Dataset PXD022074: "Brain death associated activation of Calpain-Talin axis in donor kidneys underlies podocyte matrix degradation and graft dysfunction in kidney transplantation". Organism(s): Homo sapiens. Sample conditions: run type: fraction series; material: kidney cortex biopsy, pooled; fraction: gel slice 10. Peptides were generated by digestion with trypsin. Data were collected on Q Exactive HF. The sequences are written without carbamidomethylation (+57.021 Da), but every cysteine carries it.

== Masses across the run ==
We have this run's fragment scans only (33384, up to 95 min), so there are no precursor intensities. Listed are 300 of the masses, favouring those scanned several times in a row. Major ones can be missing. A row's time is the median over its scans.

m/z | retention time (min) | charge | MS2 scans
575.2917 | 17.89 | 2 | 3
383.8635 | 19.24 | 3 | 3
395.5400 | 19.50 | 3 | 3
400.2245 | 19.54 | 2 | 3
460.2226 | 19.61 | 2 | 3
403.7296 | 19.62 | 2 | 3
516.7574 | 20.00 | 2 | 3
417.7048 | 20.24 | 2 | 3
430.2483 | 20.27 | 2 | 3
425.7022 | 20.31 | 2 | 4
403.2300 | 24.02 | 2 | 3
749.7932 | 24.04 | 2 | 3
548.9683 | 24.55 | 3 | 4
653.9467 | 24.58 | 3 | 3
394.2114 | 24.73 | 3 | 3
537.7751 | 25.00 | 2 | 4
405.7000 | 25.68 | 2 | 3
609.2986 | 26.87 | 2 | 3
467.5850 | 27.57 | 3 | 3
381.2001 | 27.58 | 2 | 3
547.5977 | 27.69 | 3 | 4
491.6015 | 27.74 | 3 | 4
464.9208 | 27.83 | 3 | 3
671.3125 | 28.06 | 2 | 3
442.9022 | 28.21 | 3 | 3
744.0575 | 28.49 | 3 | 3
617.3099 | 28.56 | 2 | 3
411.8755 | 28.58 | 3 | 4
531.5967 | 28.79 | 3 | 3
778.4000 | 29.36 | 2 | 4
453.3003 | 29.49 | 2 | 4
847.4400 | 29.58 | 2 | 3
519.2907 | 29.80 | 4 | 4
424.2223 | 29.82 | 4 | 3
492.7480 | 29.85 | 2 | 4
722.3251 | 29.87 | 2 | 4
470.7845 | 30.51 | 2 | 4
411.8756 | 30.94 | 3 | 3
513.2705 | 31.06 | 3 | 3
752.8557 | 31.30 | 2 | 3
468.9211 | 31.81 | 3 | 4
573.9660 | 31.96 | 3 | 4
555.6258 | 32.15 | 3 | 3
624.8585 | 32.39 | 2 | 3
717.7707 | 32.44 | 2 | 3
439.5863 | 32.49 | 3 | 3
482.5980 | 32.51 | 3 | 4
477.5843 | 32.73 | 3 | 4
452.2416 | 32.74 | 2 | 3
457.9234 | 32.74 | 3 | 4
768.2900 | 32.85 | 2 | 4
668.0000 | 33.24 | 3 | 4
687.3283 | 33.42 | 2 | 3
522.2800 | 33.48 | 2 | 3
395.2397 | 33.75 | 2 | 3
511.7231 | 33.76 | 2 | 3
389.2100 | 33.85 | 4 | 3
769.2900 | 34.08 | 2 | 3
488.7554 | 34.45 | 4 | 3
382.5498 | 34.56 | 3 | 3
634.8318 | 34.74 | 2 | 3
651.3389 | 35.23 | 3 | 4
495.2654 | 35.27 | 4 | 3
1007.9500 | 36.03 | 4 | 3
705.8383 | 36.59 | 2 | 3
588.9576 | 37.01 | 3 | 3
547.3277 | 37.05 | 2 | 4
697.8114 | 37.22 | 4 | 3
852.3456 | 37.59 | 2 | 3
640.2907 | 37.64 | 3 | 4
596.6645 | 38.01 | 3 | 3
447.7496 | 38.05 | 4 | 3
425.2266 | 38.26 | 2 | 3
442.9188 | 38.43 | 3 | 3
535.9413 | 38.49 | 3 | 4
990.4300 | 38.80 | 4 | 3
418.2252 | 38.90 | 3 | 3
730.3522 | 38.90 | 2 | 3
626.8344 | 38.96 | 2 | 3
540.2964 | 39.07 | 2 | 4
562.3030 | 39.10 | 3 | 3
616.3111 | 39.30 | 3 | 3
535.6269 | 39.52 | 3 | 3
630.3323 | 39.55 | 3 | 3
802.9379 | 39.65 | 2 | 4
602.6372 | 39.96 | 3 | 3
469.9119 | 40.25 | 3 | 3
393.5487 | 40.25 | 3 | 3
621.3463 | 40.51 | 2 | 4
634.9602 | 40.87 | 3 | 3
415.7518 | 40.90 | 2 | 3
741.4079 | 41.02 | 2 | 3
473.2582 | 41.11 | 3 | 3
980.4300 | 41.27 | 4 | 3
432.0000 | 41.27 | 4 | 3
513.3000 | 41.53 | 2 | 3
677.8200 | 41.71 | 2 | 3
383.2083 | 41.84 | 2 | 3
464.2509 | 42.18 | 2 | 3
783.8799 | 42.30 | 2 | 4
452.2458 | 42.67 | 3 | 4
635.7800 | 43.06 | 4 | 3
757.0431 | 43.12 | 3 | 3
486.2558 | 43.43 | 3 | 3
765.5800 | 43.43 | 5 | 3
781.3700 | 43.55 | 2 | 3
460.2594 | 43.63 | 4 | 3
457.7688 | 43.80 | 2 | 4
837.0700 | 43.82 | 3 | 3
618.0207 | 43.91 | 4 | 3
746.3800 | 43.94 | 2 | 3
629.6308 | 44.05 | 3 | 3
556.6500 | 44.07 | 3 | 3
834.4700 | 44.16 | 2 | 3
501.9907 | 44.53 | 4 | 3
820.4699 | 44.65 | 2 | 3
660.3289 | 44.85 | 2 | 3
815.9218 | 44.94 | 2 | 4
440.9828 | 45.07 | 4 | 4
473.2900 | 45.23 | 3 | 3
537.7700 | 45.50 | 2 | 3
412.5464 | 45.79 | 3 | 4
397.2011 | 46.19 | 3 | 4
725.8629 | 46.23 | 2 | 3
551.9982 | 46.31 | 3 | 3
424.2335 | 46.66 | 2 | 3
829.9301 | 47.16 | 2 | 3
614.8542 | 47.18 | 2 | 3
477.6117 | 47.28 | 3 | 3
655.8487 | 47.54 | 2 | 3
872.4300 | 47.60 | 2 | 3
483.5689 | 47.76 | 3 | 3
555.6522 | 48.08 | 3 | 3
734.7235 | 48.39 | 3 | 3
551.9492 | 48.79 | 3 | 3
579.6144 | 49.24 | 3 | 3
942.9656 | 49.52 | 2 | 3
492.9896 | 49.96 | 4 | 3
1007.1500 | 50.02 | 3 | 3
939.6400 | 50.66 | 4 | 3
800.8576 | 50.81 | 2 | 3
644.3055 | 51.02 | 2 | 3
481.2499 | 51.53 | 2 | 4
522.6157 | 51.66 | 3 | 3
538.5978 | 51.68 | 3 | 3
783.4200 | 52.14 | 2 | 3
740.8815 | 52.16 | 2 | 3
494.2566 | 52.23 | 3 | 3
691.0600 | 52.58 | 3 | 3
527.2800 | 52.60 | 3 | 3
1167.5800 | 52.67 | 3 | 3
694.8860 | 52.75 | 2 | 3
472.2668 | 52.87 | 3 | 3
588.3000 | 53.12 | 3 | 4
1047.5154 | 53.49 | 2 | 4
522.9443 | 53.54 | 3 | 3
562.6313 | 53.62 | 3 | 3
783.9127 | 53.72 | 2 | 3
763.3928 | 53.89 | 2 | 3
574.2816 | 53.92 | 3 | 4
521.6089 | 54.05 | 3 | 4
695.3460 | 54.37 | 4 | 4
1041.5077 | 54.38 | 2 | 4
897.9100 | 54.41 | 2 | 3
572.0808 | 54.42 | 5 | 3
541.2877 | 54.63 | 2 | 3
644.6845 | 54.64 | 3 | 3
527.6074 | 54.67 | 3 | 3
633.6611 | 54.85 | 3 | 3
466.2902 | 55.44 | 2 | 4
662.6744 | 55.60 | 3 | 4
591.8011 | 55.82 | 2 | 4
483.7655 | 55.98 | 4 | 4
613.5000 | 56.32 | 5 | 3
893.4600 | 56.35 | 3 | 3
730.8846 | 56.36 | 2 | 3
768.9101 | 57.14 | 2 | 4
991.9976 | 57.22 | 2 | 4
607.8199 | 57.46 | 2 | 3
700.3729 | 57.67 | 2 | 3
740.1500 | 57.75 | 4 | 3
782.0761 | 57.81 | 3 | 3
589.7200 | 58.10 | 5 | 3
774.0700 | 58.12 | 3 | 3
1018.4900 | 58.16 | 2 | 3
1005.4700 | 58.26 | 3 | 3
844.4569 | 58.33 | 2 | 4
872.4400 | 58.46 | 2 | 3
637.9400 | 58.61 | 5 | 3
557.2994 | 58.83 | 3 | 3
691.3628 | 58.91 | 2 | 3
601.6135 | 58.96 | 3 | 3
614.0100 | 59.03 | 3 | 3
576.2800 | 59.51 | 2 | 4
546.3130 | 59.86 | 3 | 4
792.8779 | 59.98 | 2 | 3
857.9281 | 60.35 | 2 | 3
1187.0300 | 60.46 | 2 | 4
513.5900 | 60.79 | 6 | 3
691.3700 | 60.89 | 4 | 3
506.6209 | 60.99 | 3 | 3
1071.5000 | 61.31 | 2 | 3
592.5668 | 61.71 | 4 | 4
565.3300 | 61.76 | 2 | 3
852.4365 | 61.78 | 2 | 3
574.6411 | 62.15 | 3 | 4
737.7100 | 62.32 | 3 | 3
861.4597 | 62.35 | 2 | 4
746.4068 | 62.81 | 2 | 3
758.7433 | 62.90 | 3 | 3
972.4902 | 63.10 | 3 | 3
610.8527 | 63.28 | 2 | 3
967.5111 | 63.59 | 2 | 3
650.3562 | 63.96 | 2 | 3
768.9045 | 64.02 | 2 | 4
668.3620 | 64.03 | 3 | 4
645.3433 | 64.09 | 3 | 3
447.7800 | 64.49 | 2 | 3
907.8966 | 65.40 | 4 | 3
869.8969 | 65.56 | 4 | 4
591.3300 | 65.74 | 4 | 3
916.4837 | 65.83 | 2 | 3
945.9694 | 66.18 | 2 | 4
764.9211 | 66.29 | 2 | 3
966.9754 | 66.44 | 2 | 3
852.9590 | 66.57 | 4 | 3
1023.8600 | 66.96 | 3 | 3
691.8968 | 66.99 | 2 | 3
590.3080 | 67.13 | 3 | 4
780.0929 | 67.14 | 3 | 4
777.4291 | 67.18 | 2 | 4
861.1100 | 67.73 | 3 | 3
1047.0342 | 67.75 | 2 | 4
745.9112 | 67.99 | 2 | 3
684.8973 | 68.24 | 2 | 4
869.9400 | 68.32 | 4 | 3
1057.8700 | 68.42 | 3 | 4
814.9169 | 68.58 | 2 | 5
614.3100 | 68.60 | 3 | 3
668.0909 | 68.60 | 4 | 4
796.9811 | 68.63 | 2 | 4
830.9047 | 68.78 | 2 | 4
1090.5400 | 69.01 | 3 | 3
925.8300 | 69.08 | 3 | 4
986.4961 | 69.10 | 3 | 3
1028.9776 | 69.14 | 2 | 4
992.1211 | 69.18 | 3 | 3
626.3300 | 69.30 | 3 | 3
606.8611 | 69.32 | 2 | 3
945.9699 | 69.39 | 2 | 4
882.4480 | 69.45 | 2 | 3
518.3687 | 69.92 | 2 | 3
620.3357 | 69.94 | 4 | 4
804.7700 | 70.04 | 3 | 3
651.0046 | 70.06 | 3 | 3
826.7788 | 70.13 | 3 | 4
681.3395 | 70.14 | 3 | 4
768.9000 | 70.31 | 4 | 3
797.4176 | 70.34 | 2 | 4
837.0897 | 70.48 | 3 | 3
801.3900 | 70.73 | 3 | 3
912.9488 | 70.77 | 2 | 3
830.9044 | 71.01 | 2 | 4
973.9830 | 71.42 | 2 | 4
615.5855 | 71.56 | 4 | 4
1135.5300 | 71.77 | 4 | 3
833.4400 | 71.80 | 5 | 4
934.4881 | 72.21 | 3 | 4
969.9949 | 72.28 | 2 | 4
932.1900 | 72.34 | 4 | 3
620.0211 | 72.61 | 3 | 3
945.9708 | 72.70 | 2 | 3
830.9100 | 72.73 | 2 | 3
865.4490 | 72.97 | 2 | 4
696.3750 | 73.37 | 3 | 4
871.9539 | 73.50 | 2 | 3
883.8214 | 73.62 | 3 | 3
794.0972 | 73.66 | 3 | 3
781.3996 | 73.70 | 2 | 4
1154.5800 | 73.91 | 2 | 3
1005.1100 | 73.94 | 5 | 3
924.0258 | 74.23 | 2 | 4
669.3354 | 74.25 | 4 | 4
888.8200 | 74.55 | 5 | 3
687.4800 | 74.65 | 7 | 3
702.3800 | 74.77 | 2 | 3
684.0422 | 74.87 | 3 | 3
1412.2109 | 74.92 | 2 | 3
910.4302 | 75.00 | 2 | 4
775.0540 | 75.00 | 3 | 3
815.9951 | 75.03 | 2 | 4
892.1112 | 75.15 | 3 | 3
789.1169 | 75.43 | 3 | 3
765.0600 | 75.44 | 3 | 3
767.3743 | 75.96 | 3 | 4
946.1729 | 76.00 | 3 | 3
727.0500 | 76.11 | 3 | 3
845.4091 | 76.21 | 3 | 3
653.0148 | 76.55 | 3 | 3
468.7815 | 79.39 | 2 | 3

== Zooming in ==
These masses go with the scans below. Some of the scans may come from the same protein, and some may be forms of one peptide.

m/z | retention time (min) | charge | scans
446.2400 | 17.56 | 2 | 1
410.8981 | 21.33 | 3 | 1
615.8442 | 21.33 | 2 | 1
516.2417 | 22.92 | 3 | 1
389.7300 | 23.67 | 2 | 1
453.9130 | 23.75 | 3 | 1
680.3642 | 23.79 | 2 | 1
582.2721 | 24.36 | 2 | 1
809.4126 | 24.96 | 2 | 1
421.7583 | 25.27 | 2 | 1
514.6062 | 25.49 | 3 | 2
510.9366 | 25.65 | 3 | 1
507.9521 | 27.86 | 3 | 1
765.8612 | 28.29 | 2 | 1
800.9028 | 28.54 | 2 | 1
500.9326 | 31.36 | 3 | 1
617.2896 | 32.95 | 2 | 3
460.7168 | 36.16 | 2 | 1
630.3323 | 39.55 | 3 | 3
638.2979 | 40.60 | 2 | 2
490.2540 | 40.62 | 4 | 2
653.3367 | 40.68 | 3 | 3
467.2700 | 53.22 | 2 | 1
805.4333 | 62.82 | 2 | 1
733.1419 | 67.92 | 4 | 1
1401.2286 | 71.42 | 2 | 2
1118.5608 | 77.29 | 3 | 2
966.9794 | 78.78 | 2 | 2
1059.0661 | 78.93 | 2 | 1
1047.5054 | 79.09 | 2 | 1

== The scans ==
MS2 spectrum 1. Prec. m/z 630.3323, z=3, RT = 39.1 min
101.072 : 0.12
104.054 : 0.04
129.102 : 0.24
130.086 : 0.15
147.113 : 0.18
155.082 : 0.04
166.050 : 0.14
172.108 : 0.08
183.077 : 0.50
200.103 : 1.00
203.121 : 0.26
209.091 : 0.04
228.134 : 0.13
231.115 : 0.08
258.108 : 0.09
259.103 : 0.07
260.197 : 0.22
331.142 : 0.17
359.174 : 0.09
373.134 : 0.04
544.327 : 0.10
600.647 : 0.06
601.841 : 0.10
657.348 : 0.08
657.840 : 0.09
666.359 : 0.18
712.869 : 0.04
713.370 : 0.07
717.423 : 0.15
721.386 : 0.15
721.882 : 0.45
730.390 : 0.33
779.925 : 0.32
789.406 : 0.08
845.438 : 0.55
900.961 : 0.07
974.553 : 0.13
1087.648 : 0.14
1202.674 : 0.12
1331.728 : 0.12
Top candidate: AQMVQEDLEKTRAELK 0.99
Protein: Moesin (MSN, P26038)
Assignments: 147.11 y1, 260.20 y2, 717.42 y6, 974.55 y8, 1087.65 y9, 544.33 y9(2+), 1202.67 y10, 601.84 y10(2+), 666.36 y11(2+), 730.39 y12(2+), 779.93 y13(2+), 845.44 y14(2+), 200.10 b2, 331.14 b3, 129.10 y1-H2O, 130.09 y1-NH3, 721.39 y12-H2O(2+), 721.88 y12-NH3(2+), 900.96 y15-NH3(2+), 183.08 b2-NH3, 172.11 a2, 203.12 internal MV-CO, 228.13 internal VQ, 231.12 internal MV, 258.11 internal QE, 359.17 internal QMV, 373.13 internal QED, 101.07 imm Q, 104.05 imm M

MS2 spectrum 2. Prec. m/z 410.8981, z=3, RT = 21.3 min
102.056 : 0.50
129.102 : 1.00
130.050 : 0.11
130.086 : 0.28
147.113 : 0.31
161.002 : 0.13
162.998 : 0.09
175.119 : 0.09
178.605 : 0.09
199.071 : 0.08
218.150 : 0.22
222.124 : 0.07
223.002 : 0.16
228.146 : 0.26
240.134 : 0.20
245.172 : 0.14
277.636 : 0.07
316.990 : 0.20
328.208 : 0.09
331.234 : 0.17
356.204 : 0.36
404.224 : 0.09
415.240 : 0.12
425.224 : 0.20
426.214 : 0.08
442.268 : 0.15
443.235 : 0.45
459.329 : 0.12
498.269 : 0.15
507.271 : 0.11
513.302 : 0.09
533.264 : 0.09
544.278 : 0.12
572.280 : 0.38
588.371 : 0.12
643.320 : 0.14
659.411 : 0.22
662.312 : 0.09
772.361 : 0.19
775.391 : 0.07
Top candidate: RAQSEAEKLAK 0.99
Protein: Moesin (MSN, P26038)
Assignments: 147.11 y1, 218.15 y2, 331.23 y3, 459.33 y4, 588.37 y5, 659.41 y6, 228.15 b2, 356.20 b3, 178.61 b3(2+), 443.24 b4, 222.12 b4(2+), 572.28 b5, 643.32 b6, 772.36 b7, 507.27 b9(2+), 129.10 y1-H2O, 130.09 y1-NH3, 425.22 b4-H2O, 426.21 b4-NH3, 277.64 b5-H2O(2+), 498.27 b9-H2O(2+), 328.21 a3, 415.24 a4, 442.27 internal AEKL, 102.06 imm E

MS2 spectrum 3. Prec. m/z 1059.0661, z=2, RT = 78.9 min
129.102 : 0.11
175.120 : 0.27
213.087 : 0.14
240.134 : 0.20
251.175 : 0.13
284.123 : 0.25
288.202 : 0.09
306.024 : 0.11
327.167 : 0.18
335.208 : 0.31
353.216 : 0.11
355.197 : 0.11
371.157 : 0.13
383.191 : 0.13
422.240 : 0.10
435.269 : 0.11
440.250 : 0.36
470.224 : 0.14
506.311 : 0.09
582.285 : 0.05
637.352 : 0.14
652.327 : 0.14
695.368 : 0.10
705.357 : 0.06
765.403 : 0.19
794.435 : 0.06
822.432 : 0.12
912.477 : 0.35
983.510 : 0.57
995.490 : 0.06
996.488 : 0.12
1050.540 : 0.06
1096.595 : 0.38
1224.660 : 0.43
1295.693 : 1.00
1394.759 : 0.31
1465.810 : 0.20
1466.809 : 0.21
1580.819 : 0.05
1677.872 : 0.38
Top candidate: (-17.03)-QKLSPDAVAQLAFQMAFLR 0.99
Protein: Carnitine O-palmitoyltransferase 2, mitochondrial (CPT2, P23786)
Assignments: 175.12 y1, 288.20 y2, 435.27 y3, 506.31 y4, 637.35 y5, 765.40 y6, 912.48 y7, 983.51 y8, 1096.60 y9, 1224.66 y10, 1295.69 y11, 1394.76 y12, 1465.81 y13, 1580.82 y14, 1677.87 y15, 240.13 b2, 353.22 b3, 440.25 b4, 652.33 b6, 822.43 b8, 335.21 b3-H2O, 422.24 b4-H2O, 705.36 b7-H2O, 794.44 a8, 1050.54 parent-NH3(2+), 213.09 internal PD, 284.12 internal PDA, 371.16 internal SPDA, 383.19 internal PDAV, 582.29 internal PDAVAQ, 1466.81 y13 M+1

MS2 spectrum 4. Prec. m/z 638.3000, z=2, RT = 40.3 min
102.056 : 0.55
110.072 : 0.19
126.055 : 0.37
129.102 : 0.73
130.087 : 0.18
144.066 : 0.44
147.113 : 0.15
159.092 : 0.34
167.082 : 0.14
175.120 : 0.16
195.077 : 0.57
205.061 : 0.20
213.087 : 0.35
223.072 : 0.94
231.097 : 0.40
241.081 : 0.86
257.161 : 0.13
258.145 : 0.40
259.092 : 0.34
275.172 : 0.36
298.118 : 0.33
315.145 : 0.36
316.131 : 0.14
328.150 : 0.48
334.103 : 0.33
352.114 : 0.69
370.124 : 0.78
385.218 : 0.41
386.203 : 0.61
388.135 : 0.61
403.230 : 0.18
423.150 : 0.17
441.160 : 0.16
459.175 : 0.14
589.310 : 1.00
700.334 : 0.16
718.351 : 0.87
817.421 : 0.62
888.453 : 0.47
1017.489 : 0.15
Top candidate: (+42.01)-ESEAVEWQQK 0.90
Protein: Moesin (MSN, P26038)
Assignments: 147.11 y1, 275.17 y2, 403.23 y3, 589.31 y4, 718.35 y5, 817.42 y6, 888.45 y7, 1017.49 y8, 259.09 b2, 388.14 b3, 459.18 b4, 129.10 y1-H2O, 130.09 y1-NH3, 257.16 y2-H2O, 258.15 y2-NH3, 385.22 y3-H2O, 386.20 y3-NH3, 700.33 y5-H2O, 241.08 b2-H2O, 370.12 b3-H2O, 441.16 b4-H2O, 144.07 a1, 231.10 a2, 298.12 internal EW-H2O, 315.15 internal WQ, 316.13 internal EW, 102.06 imm E, 159.09 imm W

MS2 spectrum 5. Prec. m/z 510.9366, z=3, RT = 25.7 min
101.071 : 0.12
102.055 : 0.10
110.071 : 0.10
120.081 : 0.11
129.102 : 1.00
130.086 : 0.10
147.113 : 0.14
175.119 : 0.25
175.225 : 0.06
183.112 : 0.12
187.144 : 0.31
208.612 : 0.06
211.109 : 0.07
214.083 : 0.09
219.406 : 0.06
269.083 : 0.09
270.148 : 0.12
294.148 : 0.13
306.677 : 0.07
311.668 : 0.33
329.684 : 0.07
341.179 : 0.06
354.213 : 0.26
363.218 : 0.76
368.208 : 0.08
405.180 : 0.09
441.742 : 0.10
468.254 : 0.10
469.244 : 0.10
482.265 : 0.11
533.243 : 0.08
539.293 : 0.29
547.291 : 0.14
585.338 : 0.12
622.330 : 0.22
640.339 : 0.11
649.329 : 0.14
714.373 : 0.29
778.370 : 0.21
Top candidate: (+42.01)-RKPDTIEVQQM(+15.99)K 0.80
Protein: Moesin (MSN, P26038) (or a close relative), if the peptide is right
Assignments: 147.11 y1, 294.15 y2, 649.33 y5, 778.37 y6, 539.29 b4, 270.15 b4(2+), 640.34 b5, 441.74 b7(2+), 129.10 y1-H2O, 130.09 y1-NH3, 405.18 y3-NH3, 533.24 y4-NH3, 585.34 y5-CH4SO, 714.37 y6-CH4SO, 622.33 b5-H2O, 311.67 b5-H2O(2+), 368.21 b6-H2O(2+), 482.27 b8-H2O(2+), 341.18 internal KPD, 101.07 imm Q, 102.06 imm E

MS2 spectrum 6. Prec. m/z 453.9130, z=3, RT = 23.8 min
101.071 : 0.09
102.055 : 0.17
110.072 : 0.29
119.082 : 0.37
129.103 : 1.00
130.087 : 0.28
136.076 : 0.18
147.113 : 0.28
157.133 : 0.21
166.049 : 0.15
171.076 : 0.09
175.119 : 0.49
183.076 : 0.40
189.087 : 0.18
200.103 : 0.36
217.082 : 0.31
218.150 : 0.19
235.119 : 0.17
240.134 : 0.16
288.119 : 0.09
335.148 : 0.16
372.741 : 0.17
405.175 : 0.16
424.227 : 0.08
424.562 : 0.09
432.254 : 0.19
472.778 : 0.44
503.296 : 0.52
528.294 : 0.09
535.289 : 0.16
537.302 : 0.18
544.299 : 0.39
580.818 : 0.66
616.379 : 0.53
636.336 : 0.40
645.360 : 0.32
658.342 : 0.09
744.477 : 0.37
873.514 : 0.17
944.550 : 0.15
Top candidate: AQSEAEKLAKER 0.99
Protein: Moesin (MSN, P26038)
Assignments: 175.12 y1, 432.25 y3, 503.30 y4, 616.38 y5, 744.48 y6, 372.74 y6(2+), 873.51 y7, 944.55 y8, 472.78 y8(2+), 537.30 y9(2+), 580.82 y10(2+), 200.10 b2, 528.29 y9-H2O(2+), 636.34 y11-NH3(2+), 183.08 b2-NH3, 189.09 internal SE-CO, 217.08 internal SE, 288.12 internal SEA, 101.07 imm Q, 102.06 imm E

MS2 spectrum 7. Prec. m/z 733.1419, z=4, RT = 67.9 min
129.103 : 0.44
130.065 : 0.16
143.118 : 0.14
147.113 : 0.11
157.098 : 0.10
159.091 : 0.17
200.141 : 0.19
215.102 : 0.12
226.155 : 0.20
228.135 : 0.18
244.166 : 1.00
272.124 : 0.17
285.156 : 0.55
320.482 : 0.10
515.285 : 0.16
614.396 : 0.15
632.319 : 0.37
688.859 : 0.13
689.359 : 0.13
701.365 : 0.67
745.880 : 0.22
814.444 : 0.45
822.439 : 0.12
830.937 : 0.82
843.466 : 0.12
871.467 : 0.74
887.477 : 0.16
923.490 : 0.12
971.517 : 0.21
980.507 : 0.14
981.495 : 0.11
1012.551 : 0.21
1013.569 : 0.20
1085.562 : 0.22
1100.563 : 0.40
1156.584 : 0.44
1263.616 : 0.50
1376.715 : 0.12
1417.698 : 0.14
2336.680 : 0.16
Top candidate: KGSELWLGVDALGLNIYEQNDRLTPK 0.99
Protein: Moesin (MSN, P26038)
Assignments: 147.11 y1, 244.17 y2, 614.40 y5, 843.47 y7, 971.52 y8, 1100.56 y9, 1263.62 y10, 632.32 y10(2+), 1376.72 y11, 688.86 y11(2+), 745.88 y12(2+), 830.94 y14(2+), 887.48 y15(2+), 980.51 y17(2+), 515.29 b5, 701.37 b6, 814.44 b7, 871.47 b8, 1085.56 b10, 1156.58 b11, 129.10 y1-H2O, 226.16 y2-H2O, 157.10 internal GV, 200.14 internal LN-CO, 215.10 internal VD, 228.14 internal LN, 272.12 internal GVD, 285.16 internal GLN, 159.09 imm W, 689.36 y11(2+) M+1

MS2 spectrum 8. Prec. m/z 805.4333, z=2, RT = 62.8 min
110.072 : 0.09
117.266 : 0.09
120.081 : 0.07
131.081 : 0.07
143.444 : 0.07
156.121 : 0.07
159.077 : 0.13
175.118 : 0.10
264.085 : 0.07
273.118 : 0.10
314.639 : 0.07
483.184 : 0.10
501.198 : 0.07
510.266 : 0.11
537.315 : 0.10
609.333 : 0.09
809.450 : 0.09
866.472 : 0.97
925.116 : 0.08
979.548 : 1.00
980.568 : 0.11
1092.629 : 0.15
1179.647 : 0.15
Top candidate: SATGNSILGSLVFTSR 0.99
Protein: GTPase IMAP family member 8 (GIMAP8, Q8ND71)
Assignments: 175.12 y1, 510.27 y4, 609.33 y5, 809.45 y7, 866.47 y8, 979.55 y9, 1092.63 y10, 159.08 b2, 501.20 b6-NH3, 131.08 a2, 273.12 internal TGN, 120.08 imm F

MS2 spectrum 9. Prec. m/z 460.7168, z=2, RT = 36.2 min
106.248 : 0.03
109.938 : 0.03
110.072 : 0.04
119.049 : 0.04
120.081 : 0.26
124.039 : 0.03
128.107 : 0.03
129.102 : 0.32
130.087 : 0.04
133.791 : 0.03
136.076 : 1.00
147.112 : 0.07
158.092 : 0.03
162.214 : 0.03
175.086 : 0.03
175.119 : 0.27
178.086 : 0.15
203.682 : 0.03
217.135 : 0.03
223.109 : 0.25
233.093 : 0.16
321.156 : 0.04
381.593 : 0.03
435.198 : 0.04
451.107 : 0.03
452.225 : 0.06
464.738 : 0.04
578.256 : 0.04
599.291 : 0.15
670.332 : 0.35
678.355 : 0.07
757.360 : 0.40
Top candidate: YSAFNYR 0.99
Protein: GTPase IMAP family member 8 (GIMAP8, Q8ND71)
Assignments: 175.12 y1, 452.23 y3, 599.29 y4, 670.33 y5, 757.36 y6, 158.09 y1-NH3, 321.16 y2-NH3, 435.20 y3-NH3, 233.09 b2-H2O, 223.11 a2, 120.08 imm F, 136.08 imm Y

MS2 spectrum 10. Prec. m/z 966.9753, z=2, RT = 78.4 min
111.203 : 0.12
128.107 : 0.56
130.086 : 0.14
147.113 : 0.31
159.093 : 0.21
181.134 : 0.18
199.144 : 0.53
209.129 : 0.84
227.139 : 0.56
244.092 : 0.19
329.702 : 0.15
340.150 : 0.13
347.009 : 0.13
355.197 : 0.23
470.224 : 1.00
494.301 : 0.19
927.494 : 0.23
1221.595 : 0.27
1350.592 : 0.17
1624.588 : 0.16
Top candidate: (+42.01)-IAQDLEMYGVNYFSIK 0.40
Protein: Moesin (MSN, P26038), if the peptide is right
Assignments: 147.11 y1, 494.30 y4, 927.49 y8, 1221.60 y10, 227.14 b2, 355.20 b3, 470.22 b4, 130.09 y1-NH3, 209.13 b2-H2O, 128.11 a1, 199.14 a2, 244.09 internal QD

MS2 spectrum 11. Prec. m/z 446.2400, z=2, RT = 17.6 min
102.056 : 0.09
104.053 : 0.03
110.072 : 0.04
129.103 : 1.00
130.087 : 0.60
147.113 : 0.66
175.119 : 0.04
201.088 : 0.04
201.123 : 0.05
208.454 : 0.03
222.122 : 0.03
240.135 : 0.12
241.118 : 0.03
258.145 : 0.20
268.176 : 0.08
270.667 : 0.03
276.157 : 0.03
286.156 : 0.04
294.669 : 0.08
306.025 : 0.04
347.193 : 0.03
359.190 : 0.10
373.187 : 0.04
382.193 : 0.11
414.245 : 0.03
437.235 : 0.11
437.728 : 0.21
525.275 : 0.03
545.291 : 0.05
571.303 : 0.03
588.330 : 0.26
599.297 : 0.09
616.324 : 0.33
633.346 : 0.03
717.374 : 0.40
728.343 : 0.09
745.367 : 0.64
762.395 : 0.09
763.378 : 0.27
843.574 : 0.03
Top candidate: KREMAEK 0.99
Protein: Moesin (MSN, P26038)
Assignments: 147.11 y1, 276.16 y2, 347.19 y3, 763.38 y6, 382.19 y6(2+), 414.25 b3, 545.29 b4, 616.32 b5, 745.37 b6, 373.19 b6(2+), 129.10 y1-H2O, 130.09 y1-NH3, 258.15 y2-H2O, 268.18 b2-NH3, 599.30 b5-NH3, 728.34 b6-NH3, 588.33 a5, 717.37 a6, 437.24 parent-H2O(2+), 437.73 parent-NH3(2+), 201.09 internal AE, 102.06 imm E, 104.05 imm M

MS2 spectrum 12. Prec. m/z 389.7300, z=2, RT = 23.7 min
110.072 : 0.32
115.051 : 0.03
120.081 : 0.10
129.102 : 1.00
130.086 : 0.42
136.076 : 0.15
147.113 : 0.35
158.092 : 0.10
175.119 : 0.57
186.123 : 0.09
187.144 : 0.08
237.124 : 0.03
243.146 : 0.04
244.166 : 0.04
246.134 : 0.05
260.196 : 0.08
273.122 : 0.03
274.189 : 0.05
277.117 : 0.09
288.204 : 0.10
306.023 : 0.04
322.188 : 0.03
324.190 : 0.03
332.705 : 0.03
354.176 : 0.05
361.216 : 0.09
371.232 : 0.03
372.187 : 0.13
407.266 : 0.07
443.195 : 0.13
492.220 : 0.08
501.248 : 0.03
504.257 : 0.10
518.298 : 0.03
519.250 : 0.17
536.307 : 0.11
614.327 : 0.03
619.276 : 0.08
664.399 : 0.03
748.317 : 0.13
Top candidate: GGKEFLK 0.90
Protein: Carnitine O-palmitoyltransferase 2, mitochondrial (CPT2, P23786)
Assignments: 147.11 y1, 260.20 y2, 407.27 y3, 536.31 y4, 664.40 y5, 332.71 y5(2+), 361.22 y6(2+), 115.05 b2, 243.15 b3, 372.19 b4, 519.25 b5, 129.10 y1-H2O, 130.09 y1-NH3, 518.30 y4-H2O, 324.19 y5-NH3(2+), 354.18 b4-H2O, 501.25 b5-H2O, 614.33 b6-H2O, 120.08 imm F

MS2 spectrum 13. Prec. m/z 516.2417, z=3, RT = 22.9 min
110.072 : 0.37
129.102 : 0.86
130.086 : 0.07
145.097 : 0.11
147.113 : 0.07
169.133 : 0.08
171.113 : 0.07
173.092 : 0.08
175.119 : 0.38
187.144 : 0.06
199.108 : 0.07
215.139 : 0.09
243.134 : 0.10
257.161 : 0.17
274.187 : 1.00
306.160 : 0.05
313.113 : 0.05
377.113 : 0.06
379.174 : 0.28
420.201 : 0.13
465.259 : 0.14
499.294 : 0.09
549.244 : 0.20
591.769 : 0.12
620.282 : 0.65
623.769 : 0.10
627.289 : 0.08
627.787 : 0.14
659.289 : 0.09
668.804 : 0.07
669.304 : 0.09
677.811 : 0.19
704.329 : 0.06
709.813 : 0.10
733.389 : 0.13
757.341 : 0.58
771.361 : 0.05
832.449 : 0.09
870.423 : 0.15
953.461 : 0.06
Top candidate: KTANDM(+15.99)IHAENMR 0.99
Protein: Moesin (MSN, P26038)
Assignments: 175.12 y1, 306.16 y2, 420.20 y3, 549.24 y4, 620.28 y5, 757.34 y6, 379.17 y6(2+), 870.42 y7, 623.77 y10(2+), 659.29 y11(2+), 709.81 y12(2+), 953.46 y8-CH4SO, 591.77 y10-CH4SO(2+), 627.29 y11-CH4SO(2+), 677.81 y12-CH4SO(2+), 145.10 internal TA-CO, 173.09 internal TA, 377.11 internal NDM(+15.99), 110.07 imm H

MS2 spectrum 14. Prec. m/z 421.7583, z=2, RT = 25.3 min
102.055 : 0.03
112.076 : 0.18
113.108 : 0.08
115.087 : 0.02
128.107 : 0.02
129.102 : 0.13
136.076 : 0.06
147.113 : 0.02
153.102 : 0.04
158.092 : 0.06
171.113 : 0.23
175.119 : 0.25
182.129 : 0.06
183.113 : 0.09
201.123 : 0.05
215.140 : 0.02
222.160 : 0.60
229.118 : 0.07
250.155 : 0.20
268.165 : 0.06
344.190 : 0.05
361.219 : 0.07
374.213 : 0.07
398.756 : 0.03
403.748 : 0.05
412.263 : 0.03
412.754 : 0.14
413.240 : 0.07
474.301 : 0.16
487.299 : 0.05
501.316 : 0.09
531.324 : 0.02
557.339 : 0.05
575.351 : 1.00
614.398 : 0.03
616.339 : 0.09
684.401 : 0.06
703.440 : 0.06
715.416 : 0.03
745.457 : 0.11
Top candidate: (+42.01)-PKTISVR 0.98
Protein: Moesin (MSN, P26038)
Assignments: 175.12 y1, 361.22 y3, 474.30 y4, 575.35 y5, 703.44 y6, 268.17 b2, 158.09 y1-NH3, 344.19 y3-NH3, 557.34 y5-H2O, 250.16 b2-H2O, 112.08 a1, 412.75 parent-H2O(2+), 413.24 parent-NH3(2+), 183.11 internal IS-H2O, 201.12 internal IS, 215.14 internal TI

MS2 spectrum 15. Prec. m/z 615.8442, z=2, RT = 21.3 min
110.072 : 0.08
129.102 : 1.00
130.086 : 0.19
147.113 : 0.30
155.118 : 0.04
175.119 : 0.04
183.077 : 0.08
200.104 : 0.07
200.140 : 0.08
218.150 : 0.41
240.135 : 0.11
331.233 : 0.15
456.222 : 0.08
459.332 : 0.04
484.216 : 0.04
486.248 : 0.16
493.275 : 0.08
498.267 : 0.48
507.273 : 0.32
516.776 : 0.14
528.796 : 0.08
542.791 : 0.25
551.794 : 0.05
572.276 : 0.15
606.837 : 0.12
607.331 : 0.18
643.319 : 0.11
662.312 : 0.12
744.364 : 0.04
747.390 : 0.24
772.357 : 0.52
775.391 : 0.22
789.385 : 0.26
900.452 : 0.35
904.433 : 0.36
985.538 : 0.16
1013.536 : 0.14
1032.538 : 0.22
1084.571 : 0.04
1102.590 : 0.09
The same neutral mass as scan 2, in a different charge state and at about the same time. The peaks in common include scan 2's b5, b6, b7, b9(2+), y1, y2, y3 and y4.
Top candidate: RAQSEAEKLAK 0.99
Protein: Moesin (MSN, P26038)
Assignments: 147.11 y1, 218.15 y2, 331.23 y3, 459.33 y4, 572.28 b5, 643.32 b6, 772.36 b7, 900.45 b8, 1013.54 b9, 507.27 b9(2+), 1084.57 b10, 542.79 b10(2+), 129.10 y1-H2O, 130.09 y1-NH3, 200.14 y2-H2O, 985.54 y9-H2O, 493.28 y9-H2O(2+), 498.27 b9-H2O(2+), 744.36 a7, 606.84 parent-H2O(2+), 607.33 parent-NH3(2+)
Probable co-eluting peptide: AQKELEEQTR, charge 2, m/z 616.32; its peaks: 175.12 y1, 200.10 b2, 662.31 y5, 775.39 y6, 904.43 y7, 1032.54 y8

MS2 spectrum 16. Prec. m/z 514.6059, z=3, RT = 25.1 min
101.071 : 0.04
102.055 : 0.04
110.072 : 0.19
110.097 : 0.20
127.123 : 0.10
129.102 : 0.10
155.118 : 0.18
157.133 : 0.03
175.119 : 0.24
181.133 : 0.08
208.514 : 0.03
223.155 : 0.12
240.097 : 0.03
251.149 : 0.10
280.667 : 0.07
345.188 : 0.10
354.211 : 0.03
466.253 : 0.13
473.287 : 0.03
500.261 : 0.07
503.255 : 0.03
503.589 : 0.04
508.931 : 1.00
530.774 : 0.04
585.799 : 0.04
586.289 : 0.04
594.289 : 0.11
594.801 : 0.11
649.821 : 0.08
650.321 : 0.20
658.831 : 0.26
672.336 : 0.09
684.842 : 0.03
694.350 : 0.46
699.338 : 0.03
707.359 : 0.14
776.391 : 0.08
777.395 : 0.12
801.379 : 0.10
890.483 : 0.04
Top candidate: (+26.02)-KAQQELEEQTRR 0.90
Protein: Moesin (MSN, P26038)
Assignments: 175.12 y1, 280.67 y4(2+), 345.19 y5(2+), 466.25 y7(2+), 530.77 y8(2+), 594.80 y9(2+), 658.83 y10(2+), 694.35 y11(2+), 155.12 b1, 354.21 b3, 672.34 y5-NH3, 801.38 y6-NH3, 585.80 y9-H2O(2+), 586.29 y9-NH3(2+), 649.82 y10-H2O(2+), 650.32 y10-NH3(2+), 594.29 b5-NH3, 127.12 a1, 508.93 parent-NH3(3+), 101.07 imm Q, 102.06 imm E

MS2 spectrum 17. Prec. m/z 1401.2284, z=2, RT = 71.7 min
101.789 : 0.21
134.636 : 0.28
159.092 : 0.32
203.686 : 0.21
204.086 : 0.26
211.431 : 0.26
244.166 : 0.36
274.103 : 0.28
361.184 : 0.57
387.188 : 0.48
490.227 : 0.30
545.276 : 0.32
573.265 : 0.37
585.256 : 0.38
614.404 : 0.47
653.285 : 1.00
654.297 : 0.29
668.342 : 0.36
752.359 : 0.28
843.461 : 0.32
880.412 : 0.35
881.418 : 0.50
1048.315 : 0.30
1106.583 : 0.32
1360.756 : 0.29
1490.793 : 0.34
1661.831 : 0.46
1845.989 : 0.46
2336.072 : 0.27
Relative to scan 7, the neutral mass is about 128.10 Da lighter. Shared peaks include scan 7's y2, y5 and y7. Shifted by that mass: that scan's b5 to 387.19 (b4 here), b6 to 573.27 (b5 here).
Top candidate: GSELWLGVDALGLNIYEQNDRLTPK 0.90
Protein: Moesin (MSN, P26038)
Assignments: 244.17 y2, 614.40 y5, 843.46 y7, 274.10 b3, 387.19 b4, 573.27 b5, 1106.58 y20-NH3(2+), 668.34 b6-H2O, 159.09 imm W

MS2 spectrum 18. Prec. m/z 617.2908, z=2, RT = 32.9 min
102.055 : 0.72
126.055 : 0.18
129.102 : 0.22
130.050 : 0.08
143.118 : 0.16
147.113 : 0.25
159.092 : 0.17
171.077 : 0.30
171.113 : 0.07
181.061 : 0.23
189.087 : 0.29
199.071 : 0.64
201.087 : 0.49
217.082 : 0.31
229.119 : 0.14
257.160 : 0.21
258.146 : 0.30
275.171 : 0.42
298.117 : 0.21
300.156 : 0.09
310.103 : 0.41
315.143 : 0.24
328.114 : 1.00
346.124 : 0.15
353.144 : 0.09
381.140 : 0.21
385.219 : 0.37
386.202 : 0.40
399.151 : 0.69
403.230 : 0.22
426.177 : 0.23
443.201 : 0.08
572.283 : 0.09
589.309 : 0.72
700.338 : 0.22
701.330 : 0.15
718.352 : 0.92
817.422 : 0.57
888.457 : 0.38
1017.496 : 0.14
Relative to scan 4, this peptide measures about 42.02 Da lighter. The peaks in common include that scan's y1, y2, y3, y4, y5, y6, y7 and y8. Moved by the same mass: scan 4's b3 to 346.12.
Top candidate: ESEAVEWQQK 0.99
Protein: Moesin (MSN, P26038)
Assignments: 147.11 y1, 275.17 y2, 403.23 y3, 589.31 y4, 718.35 y5, 817.42 y6, 888.46 y7, 1017.50 y8, 217.08 b2, 346.12 b3, 129.10 y1-H2O, 257.16 y2-H2O, 258.15 y2-NH3, 385.22 y3-H2O, 386.20 y3-NH3, 572.28 y4-NH3, 700.34 y5-H2O, 701.33 y5-NH3, 199.07 b2-H2O, 328.11 b3-H2O, 399.15 b4-H2O, 102.06 a1, 189.09 a2, 143.12 internal AV-CO, 171.11 internal AV, 201.09 internal EA, 229.12 internal VE, 300.16 internal EAV, 315.14 internal WQ, 443.20 internal WQQ, 159.09 imm W

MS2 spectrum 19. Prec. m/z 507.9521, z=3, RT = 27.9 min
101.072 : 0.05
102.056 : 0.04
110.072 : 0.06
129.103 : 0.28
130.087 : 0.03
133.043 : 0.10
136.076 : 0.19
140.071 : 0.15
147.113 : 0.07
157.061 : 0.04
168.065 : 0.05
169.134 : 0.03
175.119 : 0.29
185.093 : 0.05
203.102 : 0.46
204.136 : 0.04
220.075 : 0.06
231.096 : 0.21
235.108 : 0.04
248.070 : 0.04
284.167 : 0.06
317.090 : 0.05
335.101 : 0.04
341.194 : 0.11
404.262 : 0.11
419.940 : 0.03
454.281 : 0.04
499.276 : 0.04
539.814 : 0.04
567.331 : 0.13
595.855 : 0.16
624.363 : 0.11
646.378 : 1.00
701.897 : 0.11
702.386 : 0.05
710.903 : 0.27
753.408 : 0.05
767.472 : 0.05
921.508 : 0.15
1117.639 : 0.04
Top candidate: TETIRPASVYTKR 0.99
Protein: Carnitine O-palmitoyltransferase 2, mitochondrial (CPT2, P23786)
Assignments: 175.12 y1, 404.26 y3, 567.33 y4, 284.17 y4(2+), 921.51 y8, 595.86 y10(2+), 646.38 y11(2+), 710.90 y12(2+), 231.10 b2, 701.90 y12-H2O(2+), 702.39 y12-NH3(2+), 203.10 a2, 102.06 imm E, 136.08 imm Y

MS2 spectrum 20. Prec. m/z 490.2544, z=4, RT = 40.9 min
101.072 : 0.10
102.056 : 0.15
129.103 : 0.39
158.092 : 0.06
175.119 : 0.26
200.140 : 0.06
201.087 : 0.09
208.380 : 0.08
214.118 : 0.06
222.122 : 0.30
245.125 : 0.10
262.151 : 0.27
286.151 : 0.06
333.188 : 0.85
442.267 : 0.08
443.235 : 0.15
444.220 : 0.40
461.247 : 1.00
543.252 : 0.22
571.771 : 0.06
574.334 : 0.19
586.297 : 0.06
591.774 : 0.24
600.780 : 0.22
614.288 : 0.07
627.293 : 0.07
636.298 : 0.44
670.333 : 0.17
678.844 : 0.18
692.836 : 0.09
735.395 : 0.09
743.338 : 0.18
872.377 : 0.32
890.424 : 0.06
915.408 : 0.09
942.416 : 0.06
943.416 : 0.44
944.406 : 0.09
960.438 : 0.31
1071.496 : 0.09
Top candidate: ERQEAEEAKEALLQASR 0.99
Protein: Moesin (MSN, P26038)
Assignments: 175.12 y1, 262.15 y2, 333.19 y3, 461.25 y4, 574.33 y5, 286.15 b2, 543.25 b4, 614.29 b5, 743.34 b6, 872.38 b7, 943.42 b8, 1071.50 b9, 600.78 b10(2+), 636.30 b11(2+), 692.84 b12(2+), 158.09 y1-NH3, 245.13 y2-NH3, 443.24 y4-H2O, 444.22 y4-NH3, 222.12 y4-H2O(2+), 591.77 b10-H2O(2+), 627.29 b11-H2O(2+), 102.06 a1, 586.30 a5, 200.14 internal AK, 201.09 internal EA, 442.27 internal KEAL, 101.07 imm Q

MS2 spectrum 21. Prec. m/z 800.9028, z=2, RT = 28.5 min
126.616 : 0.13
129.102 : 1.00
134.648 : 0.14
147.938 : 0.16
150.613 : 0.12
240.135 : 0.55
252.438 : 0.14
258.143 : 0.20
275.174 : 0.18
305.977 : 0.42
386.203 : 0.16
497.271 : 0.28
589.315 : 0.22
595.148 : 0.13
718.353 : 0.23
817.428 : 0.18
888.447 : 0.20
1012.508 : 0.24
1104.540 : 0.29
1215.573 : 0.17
Relative to scan 18, the neutral mass is about 367.22 Da heavier. Shared peaks include scan 18's y2, y4, y5, y6 and y7.
Top candidate: (-17.03)-QKKESEAVEWQQK 0.99
Protein: Moesin (MSN, P26038)
Assignments: 275.17 y2, 589.32 y4, 718.35 y5, 817.43 y6, 888.45 y7, 1104.54 y9, 240.14 b2, 497.27 b4, 1012.51 b9, 129.10 y1-H2O, 258.14 y2-NH3, 386.20 y3-NH3, 1215.57 y10-H2O

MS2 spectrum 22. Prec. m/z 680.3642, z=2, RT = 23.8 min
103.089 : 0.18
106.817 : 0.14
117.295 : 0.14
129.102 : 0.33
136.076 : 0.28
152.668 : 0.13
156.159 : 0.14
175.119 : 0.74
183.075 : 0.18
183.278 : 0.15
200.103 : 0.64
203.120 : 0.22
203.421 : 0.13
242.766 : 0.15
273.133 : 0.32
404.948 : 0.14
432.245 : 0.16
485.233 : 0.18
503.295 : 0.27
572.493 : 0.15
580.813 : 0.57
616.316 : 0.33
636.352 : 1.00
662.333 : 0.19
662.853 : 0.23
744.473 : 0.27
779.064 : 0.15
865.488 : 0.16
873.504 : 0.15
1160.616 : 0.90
Same neutral mass as scan 6, in a different charge state and at about the same time. Shared peaks include scan 6's b2, y1, y4, y6, y7 and y10(2+).
Top candidate: AQSEAEKLAKER 0.90
Protein: Moesin (MSN, P26038)
Assignments: 175.12 y1, 503.30 y4, 744.47 y6, 873.50 y7, 1160.62 y10, 580.81 y10(2+), 200.10 b2, 183.08 b2-NH3

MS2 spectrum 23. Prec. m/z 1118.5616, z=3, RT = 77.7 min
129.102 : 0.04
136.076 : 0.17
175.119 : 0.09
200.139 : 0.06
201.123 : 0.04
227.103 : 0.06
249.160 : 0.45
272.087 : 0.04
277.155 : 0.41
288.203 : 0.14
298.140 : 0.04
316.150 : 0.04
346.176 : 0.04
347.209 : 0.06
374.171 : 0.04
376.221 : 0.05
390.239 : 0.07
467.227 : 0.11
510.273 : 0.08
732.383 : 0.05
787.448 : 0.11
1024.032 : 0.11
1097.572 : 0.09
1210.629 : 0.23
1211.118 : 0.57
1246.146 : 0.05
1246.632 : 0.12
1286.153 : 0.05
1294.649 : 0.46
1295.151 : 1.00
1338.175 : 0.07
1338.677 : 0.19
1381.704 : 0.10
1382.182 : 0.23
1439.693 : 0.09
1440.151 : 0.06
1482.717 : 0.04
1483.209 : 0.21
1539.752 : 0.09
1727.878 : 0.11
Top candidate: YILSDSSPAPEFPLAYLTSENRDIWAELR 0.90
Protein: Carnitine O-palmitoyltransferase 2, mitochondrial (CPT2, P23786)
Assignments: 175.12 y1, 288.20 y2, 787.45 y6, 1024.03 y17(2+), 1097.57 y18(2+), 1210.63 y20(2+), 1246.15 y21(2+), 1294.65 y22(2+), 1338.18 y23(2+), 1381.70 y24(2+), 1482.72 y26(2+), 277.16 b2, 390.24 b3, 1286.15 y22-NH3(2+), 249.16 a2, 201.12 internal LS, 227.10 internal PE, 298.14 internal APE, 316.15 internal LSD, 374.17 internal PEF, 136.08 imm Y, 1295.15 y22(2+) M+1, 1338.68 y23(2+) M+1

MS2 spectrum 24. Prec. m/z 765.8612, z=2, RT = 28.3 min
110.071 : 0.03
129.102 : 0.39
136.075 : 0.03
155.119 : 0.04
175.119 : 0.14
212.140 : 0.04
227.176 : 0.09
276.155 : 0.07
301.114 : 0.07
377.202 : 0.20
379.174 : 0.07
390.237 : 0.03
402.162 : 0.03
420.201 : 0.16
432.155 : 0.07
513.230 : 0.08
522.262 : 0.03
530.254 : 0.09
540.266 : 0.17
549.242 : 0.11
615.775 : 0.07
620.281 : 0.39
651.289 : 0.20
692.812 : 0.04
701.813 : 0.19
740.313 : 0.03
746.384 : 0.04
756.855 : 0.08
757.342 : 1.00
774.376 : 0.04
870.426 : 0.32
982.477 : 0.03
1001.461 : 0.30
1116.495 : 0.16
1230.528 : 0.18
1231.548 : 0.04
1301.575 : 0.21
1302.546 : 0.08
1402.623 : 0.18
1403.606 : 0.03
Against scan 13, the neutral mass is about 16.00 Da lighter. Recurring here: that scan's y1, y3, y4, y5, y6, y6(2+) and y7. Shifted by that mass, divided by the ion's charge: that scan's y10(2+) to 615.78, y11(2+) to 651.29, y12(2+) to 701.81.
Top candidate: KTANDMIHAENMR 0.99
Protein: Moesin (MSN, P26038)
Assignments: 175.12 y1, 420.20 y3, 549.24 y4, 620.28 y5, 757.34 y6, 379.17 y6(2+), 870.43 y7, 1001.46 y8, 1116.50 y9, 1230.53 y10, 615.78 y10(2+), 1301.58 y11, 651.29 y11(2+), 1402.62 y12, 701.81 y12(2+), 530.25 b5, 774.38 b7, 982.48 b9, 740.31 y6-NH3, 692.81 y12-H2O(2+), 212.14 b2-H2O, 513.23 b5-NH3, 746.38 a7, 756.86 parent-H2O(2+), 301.11 internal AND, 402.16 internal TAND, 432.16 internal ANDM, 110.07 imm H

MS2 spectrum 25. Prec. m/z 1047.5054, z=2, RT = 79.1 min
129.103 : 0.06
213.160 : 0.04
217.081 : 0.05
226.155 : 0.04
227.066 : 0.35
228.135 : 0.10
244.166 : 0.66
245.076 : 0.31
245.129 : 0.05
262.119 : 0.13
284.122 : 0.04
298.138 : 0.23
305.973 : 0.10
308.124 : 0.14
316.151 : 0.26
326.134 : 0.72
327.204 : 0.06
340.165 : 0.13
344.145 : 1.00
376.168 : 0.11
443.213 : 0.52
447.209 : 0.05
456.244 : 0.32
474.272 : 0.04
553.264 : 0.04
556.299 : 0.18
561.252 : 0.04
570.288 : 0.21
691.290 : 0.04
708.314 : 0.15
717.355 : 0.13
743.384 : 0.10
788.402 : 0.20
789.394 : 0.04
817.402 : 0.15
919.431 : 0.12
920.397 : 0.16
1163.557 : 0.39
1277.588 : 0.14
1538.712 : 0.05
Top candidate: (+42.01)-DSVVLNFNPFMAFNPDPK 0.90
Protein: Carnitine O-palmitoyltransferase 2, mitochondrial (CPT2, P23786)
Assignments: 244.17 y2, 456.24 y4, 570.29 y5, 717.36 y6, 788.40 y7, 919.43 y8, 1163.56 y10, 1277.59 y11, 1538.71 y13, 245.08 b2, 344.15 b3, 443.21 b4, 556.30 b5, 817.40 b7, 129.10 y1-H2O, 226.16 y2-H2O, 553.26 y5-NH3, 227.07 b2-H2O, 326.13 b3-H2O, 217.08 a2, 316.15 a3, 213.16 internal VL, 228.14 internal LN, 245.13 internal PF, 262.12 internal NF, 327.20 internal VLN, 376.17 internal PFM, 447.21 internal PFMA, 474.27 internal VLNF, 708.31 internal PFMAFN

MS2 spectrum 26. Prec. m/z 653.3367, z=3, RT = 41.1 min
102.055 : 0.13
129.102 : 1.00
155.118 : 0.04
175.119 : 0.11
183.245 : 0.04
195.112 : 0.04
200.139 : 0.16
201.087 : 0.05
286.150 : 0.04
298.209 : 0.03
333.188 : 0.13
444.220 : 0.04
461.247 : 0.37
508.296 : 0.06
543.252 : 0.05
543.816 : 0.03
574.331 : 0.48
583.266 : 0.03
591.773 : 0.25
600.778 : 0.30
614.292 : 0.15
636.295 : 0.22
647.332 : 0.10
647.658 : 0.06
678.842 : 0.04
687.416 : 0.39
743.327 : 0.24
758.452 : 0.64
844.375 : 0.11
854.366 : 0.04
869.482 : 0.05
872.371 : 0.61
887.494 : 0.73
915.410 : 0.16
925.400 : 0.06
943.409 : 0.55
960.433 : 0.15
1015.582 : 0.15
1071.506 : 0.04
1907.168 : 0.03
The same neutral mass as scan 20, in a different charge state and at about the same time. Shared peaks include scan 20's b8, b9, b10(2+), b11(2+), y1, y3, y4 and y5.
Top candidate: ERQEAEEAKEALLQASR 0.99
Protein: Moesin (MSN, P26038)
Assignments: 175.12 y1, 333.19 y3, 461.25 y4, 574.33 y5, 687.42 y6, 758.45 y7, 887.49 y8, 1015.58 y9, 508.30 y9(2+), 543.82 y10(2+), 286.15 b2, 543.25 b4, 614.29 b5, 743.33 b6, 872.37 b7, 943.41 b8, 1071.51 b9, 600.78 b10(2+), 636.30 b11(2+), 444.22 y4-NH3, 869.48 y8-H2O, 854.37 b7-H2O, 925.40 b8-H2O, 591.77 b10-H2O(2+), 102.06 a1, 844.38 a7, 915.41 a8, 647.33 parent-H2O(3+), 647.66 parent-NH3(3+), 200.14 internal AK, 201.09 internal EA

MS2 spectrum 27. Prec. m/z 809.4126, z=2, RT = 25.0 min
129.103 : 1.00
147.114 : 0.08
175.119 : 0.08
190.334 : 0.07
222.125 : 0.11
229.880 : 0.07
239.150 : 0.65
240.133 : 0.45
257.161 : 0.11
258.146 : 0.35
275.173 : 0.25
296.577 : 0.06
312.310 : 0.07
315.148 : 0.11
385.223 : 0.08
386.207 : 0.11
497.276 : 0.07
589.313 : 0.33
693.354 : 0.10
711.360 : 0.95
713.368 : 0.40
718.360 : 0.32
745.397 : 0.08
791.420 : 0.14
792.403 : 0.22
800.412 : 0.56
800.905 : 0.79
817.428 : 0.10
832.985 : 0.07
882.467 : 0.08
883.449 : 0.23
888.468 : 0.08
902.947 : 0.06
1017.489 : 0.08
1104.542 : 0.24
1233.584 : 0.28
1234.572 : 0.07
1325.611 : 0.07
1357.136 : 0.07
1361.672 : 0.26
Against scan 21, this peptide measures about 17.02 Da heavier. The peaks in common include that scan's y2, y4, y5, y6 and y9. Moved by the same mass: scan 21's b2 to 257.16.
Top candidate: QKKESEAVEWQQK 0.99
Protein: Moesin (MSN, P26038)
Assignments: 147.11 y1, 275.17 y2, 589.31 y4, 718.36 y5, 817.43 y6, 888.47 y7, 1017.49 y8, 1104.54 y9, 1233.58 y10, 1361.67 y11, 745.40 y12(2+), 257.16 b2, 129.10 y1-H2O, 258.15 y2-NH3, 385.22 y3-H2O, 386.21 y3-NH3, 239.15 b2-H2O, 240.13 b2-NH3, 497.28 b4-NH3, 882.47 b8-H2O, 883.45 b8-NH3, 800.41 parent-H2O(2+), 800.91 parent-NH3(2+), 315.15 internal WQ

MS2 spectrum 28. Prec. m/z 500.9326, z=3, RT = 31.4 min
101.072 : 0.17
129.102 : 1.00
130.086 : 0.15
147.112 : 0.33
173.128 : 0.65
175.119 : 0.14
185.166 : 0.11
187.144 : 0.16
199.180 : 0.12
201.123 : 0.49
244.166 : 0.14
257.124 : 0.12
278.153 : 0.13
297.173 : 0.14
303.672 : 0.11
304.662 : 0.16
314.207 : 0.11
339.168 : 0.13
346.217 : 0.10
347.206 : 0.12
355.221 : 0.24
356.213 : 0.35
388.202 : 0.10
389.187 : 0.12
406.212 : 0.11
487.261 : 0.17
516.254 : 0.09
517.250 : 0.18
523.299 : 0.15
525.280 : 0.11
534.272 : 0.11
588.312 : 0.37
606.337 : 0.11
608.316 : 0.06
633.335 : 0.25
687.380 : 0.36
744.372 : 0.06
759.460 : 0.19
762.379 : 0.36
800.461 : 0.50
Top candidate: (+27.99)-RKPDTIEVQQMK 0.50
Protein: Moesin (MSN, P26038) (or a close relative), if the peptide is right
Assignments: 147.11 y1, 278.15 y2, 406.21 y3, 534.27 y4, 633.34 y5, 762.38 y6, 525.28 b4, 129.10 y1-H2O, 130.09 y1-NH3, 388.20 y3-H2O, 389.19 y3-NH3, 517.25 y4-NH3, 744.37 y6-H2O, 608.32 b5-H2O, 304.66 b5-H2O(2+), 101.07 imm Q

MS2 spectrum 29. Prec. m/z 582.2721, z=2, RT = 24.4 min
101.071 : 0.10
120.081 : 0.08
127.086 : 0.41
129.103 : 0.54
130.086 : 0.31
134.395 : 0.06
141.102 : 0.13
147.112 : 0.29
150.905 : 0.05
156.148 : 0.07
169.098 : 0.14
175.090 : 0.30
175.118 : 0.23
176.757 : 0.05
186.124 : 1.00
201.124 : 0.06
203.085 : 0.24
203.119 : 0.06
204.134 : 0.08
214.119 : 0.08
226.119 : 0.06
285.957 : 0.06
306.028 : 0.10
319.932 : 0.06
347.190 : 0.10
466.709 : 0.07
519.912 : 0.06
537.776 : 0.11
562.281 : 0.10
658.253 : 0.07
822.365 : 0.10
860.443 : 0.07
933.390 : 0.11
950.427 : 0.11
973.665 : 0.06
Top candidate: NVQEMSQAEK 0.99
Protein: GTPase IMAP family member 8 (GIMAP8, Q8ND71)
Assignments: 147.11 y1, 347.19 y3, 562.28 y5, 822.37 y7, 950.43 y8, 214.12 b2, 129.10 y1-H2O, 130.09 y1-NH3, 933.39 y8-NH3, 466.71 y8-H2O(2+), 186.12 a2, 101.07 imm Q

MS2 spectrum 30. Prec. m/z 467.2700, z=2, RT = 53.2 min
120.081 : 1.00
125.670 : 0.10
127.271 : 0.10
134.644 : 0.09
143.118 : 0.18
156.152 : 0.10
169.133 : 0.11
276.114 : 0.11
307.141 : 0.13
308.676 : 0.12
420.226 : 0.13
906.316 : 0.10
Top candidate: RIMIICK 0.45
Protein: Dedicator of cytokinesis protein 10 (DOCK10, Q96BY6), if the peptide is right
Assignments: 307.14 y2, 420.23 y3

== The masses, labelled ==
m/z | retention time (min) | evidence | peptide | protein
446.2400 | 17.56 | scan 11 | KREMAEK | MSN
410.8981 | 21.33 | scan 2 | RAQSEAEKLAK | MSN
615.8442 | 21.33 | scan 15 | RAQSEAEKLAK | MSN
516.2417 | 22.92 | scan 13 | KTANDM(+15.99)IHAENMR | MSN
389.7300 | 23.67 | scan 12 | GGKEFLK | CPT2
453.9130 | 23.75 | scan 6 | AQSEAEKLAKER | MSN
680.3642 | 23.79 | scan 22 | AQSEAEKLAKER | MSN
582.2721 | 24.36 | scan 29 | NVQEMSQAEK | GIMAP8
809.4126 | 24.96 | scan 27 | QKKESEAVEWQQK | MSN
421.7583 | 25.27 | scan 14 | (+42.01)-PKTISVR | MSN
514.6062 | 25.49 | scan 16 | (+26.02)-KAQQELEEQTRR | MSN
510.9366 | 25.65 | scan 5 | (+42.01)-RKPDTIEVQQM(+15.99)K (uncertain) | MSN (or a close relative), if the peptide is right
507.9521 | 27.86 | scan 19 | TETIRPASVYTKR | CPT2
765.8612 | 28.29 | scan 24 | KTANDMIHAENMR | MSN
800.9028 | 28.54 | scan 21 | (-17.03)-QKKESEAVEWQQK | MSN
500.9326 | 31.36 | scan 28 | (+27.99)-RKPDTIEVQQMK (uncertain) | MSN (or a close relative), if the peptide is right
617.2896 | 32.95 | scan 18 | ESEAVEWQQK | MSN
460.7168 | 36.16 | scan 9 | YSAFNYR | GIMAP8
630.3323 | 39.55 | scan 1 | AQMVQEDLEKTRAELK | MSN
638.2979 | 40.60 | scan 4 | (+42.01)-ESEAVEWQQK | MSN
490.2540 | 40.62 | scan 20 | ERQEAEEAKEALLQASR | MSN
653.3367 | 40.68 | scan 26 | ERQEAEEAKEALLQASR | MSN
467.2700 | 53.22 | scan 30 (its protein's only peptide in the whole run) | RIMIICK (only a guess) | DOCK10, if the peptide is right (rests on one peptide)
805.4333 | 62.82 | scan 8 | SATGNSILGSLVFTSR | GIMAP8
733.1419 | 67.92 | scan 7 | KGSELWLGVDALGLNIYEQNDRLTPK | MSN
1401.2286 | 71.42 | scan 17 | GSELWLGVDALGLNIYEQNDRLTPK | MSN
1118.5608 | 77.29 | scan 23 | YILSDSSPAPEFPLAYLTSENRDIWAELR | CPT2
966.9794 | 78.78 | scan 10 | (+42.01)-IAQDLEMYGVNYFSIK (only a guess) | MSN, if the peptide is right
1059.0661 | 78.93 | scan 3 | (-17.03)-QKLSPDAVAQLAFQMAFLR | CPT2
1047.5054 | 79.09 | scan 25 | (+42.01)-DSVVLNFNPFMAFNPDPK | CPT2

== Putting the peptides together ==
- Scans 1, 2, 4, 6, 7, 11, 13, 14, 15, 16, 17, 18, 20, 21, 22, 24, 26 and 27: 12 peptides of Moesin (MSN, P26038). These scans cover residues 2-8, 212-237, 329-335, 360-371, 381-408, 436-464 and 538-550 of its 577 residues. Scans 5, 10 and 28 may belong here too.
- Scans 3, 12, 19, 23 and 25: 5 peptides of Carnitine O-palmitoyltransferase 2, mitochondrial (CPT2, P23786). These scans cover residues 125-142, 275-303, 451-457, 459-477 and 499-511 of its 658 residues.
- Scans 8, 9 and 29: 3 peptides of GTPase IMAP family member 8 (GIMAP8, Q8ND71). These scans cover residues 396-402, 452-467 and 646-655 of its 665 residues.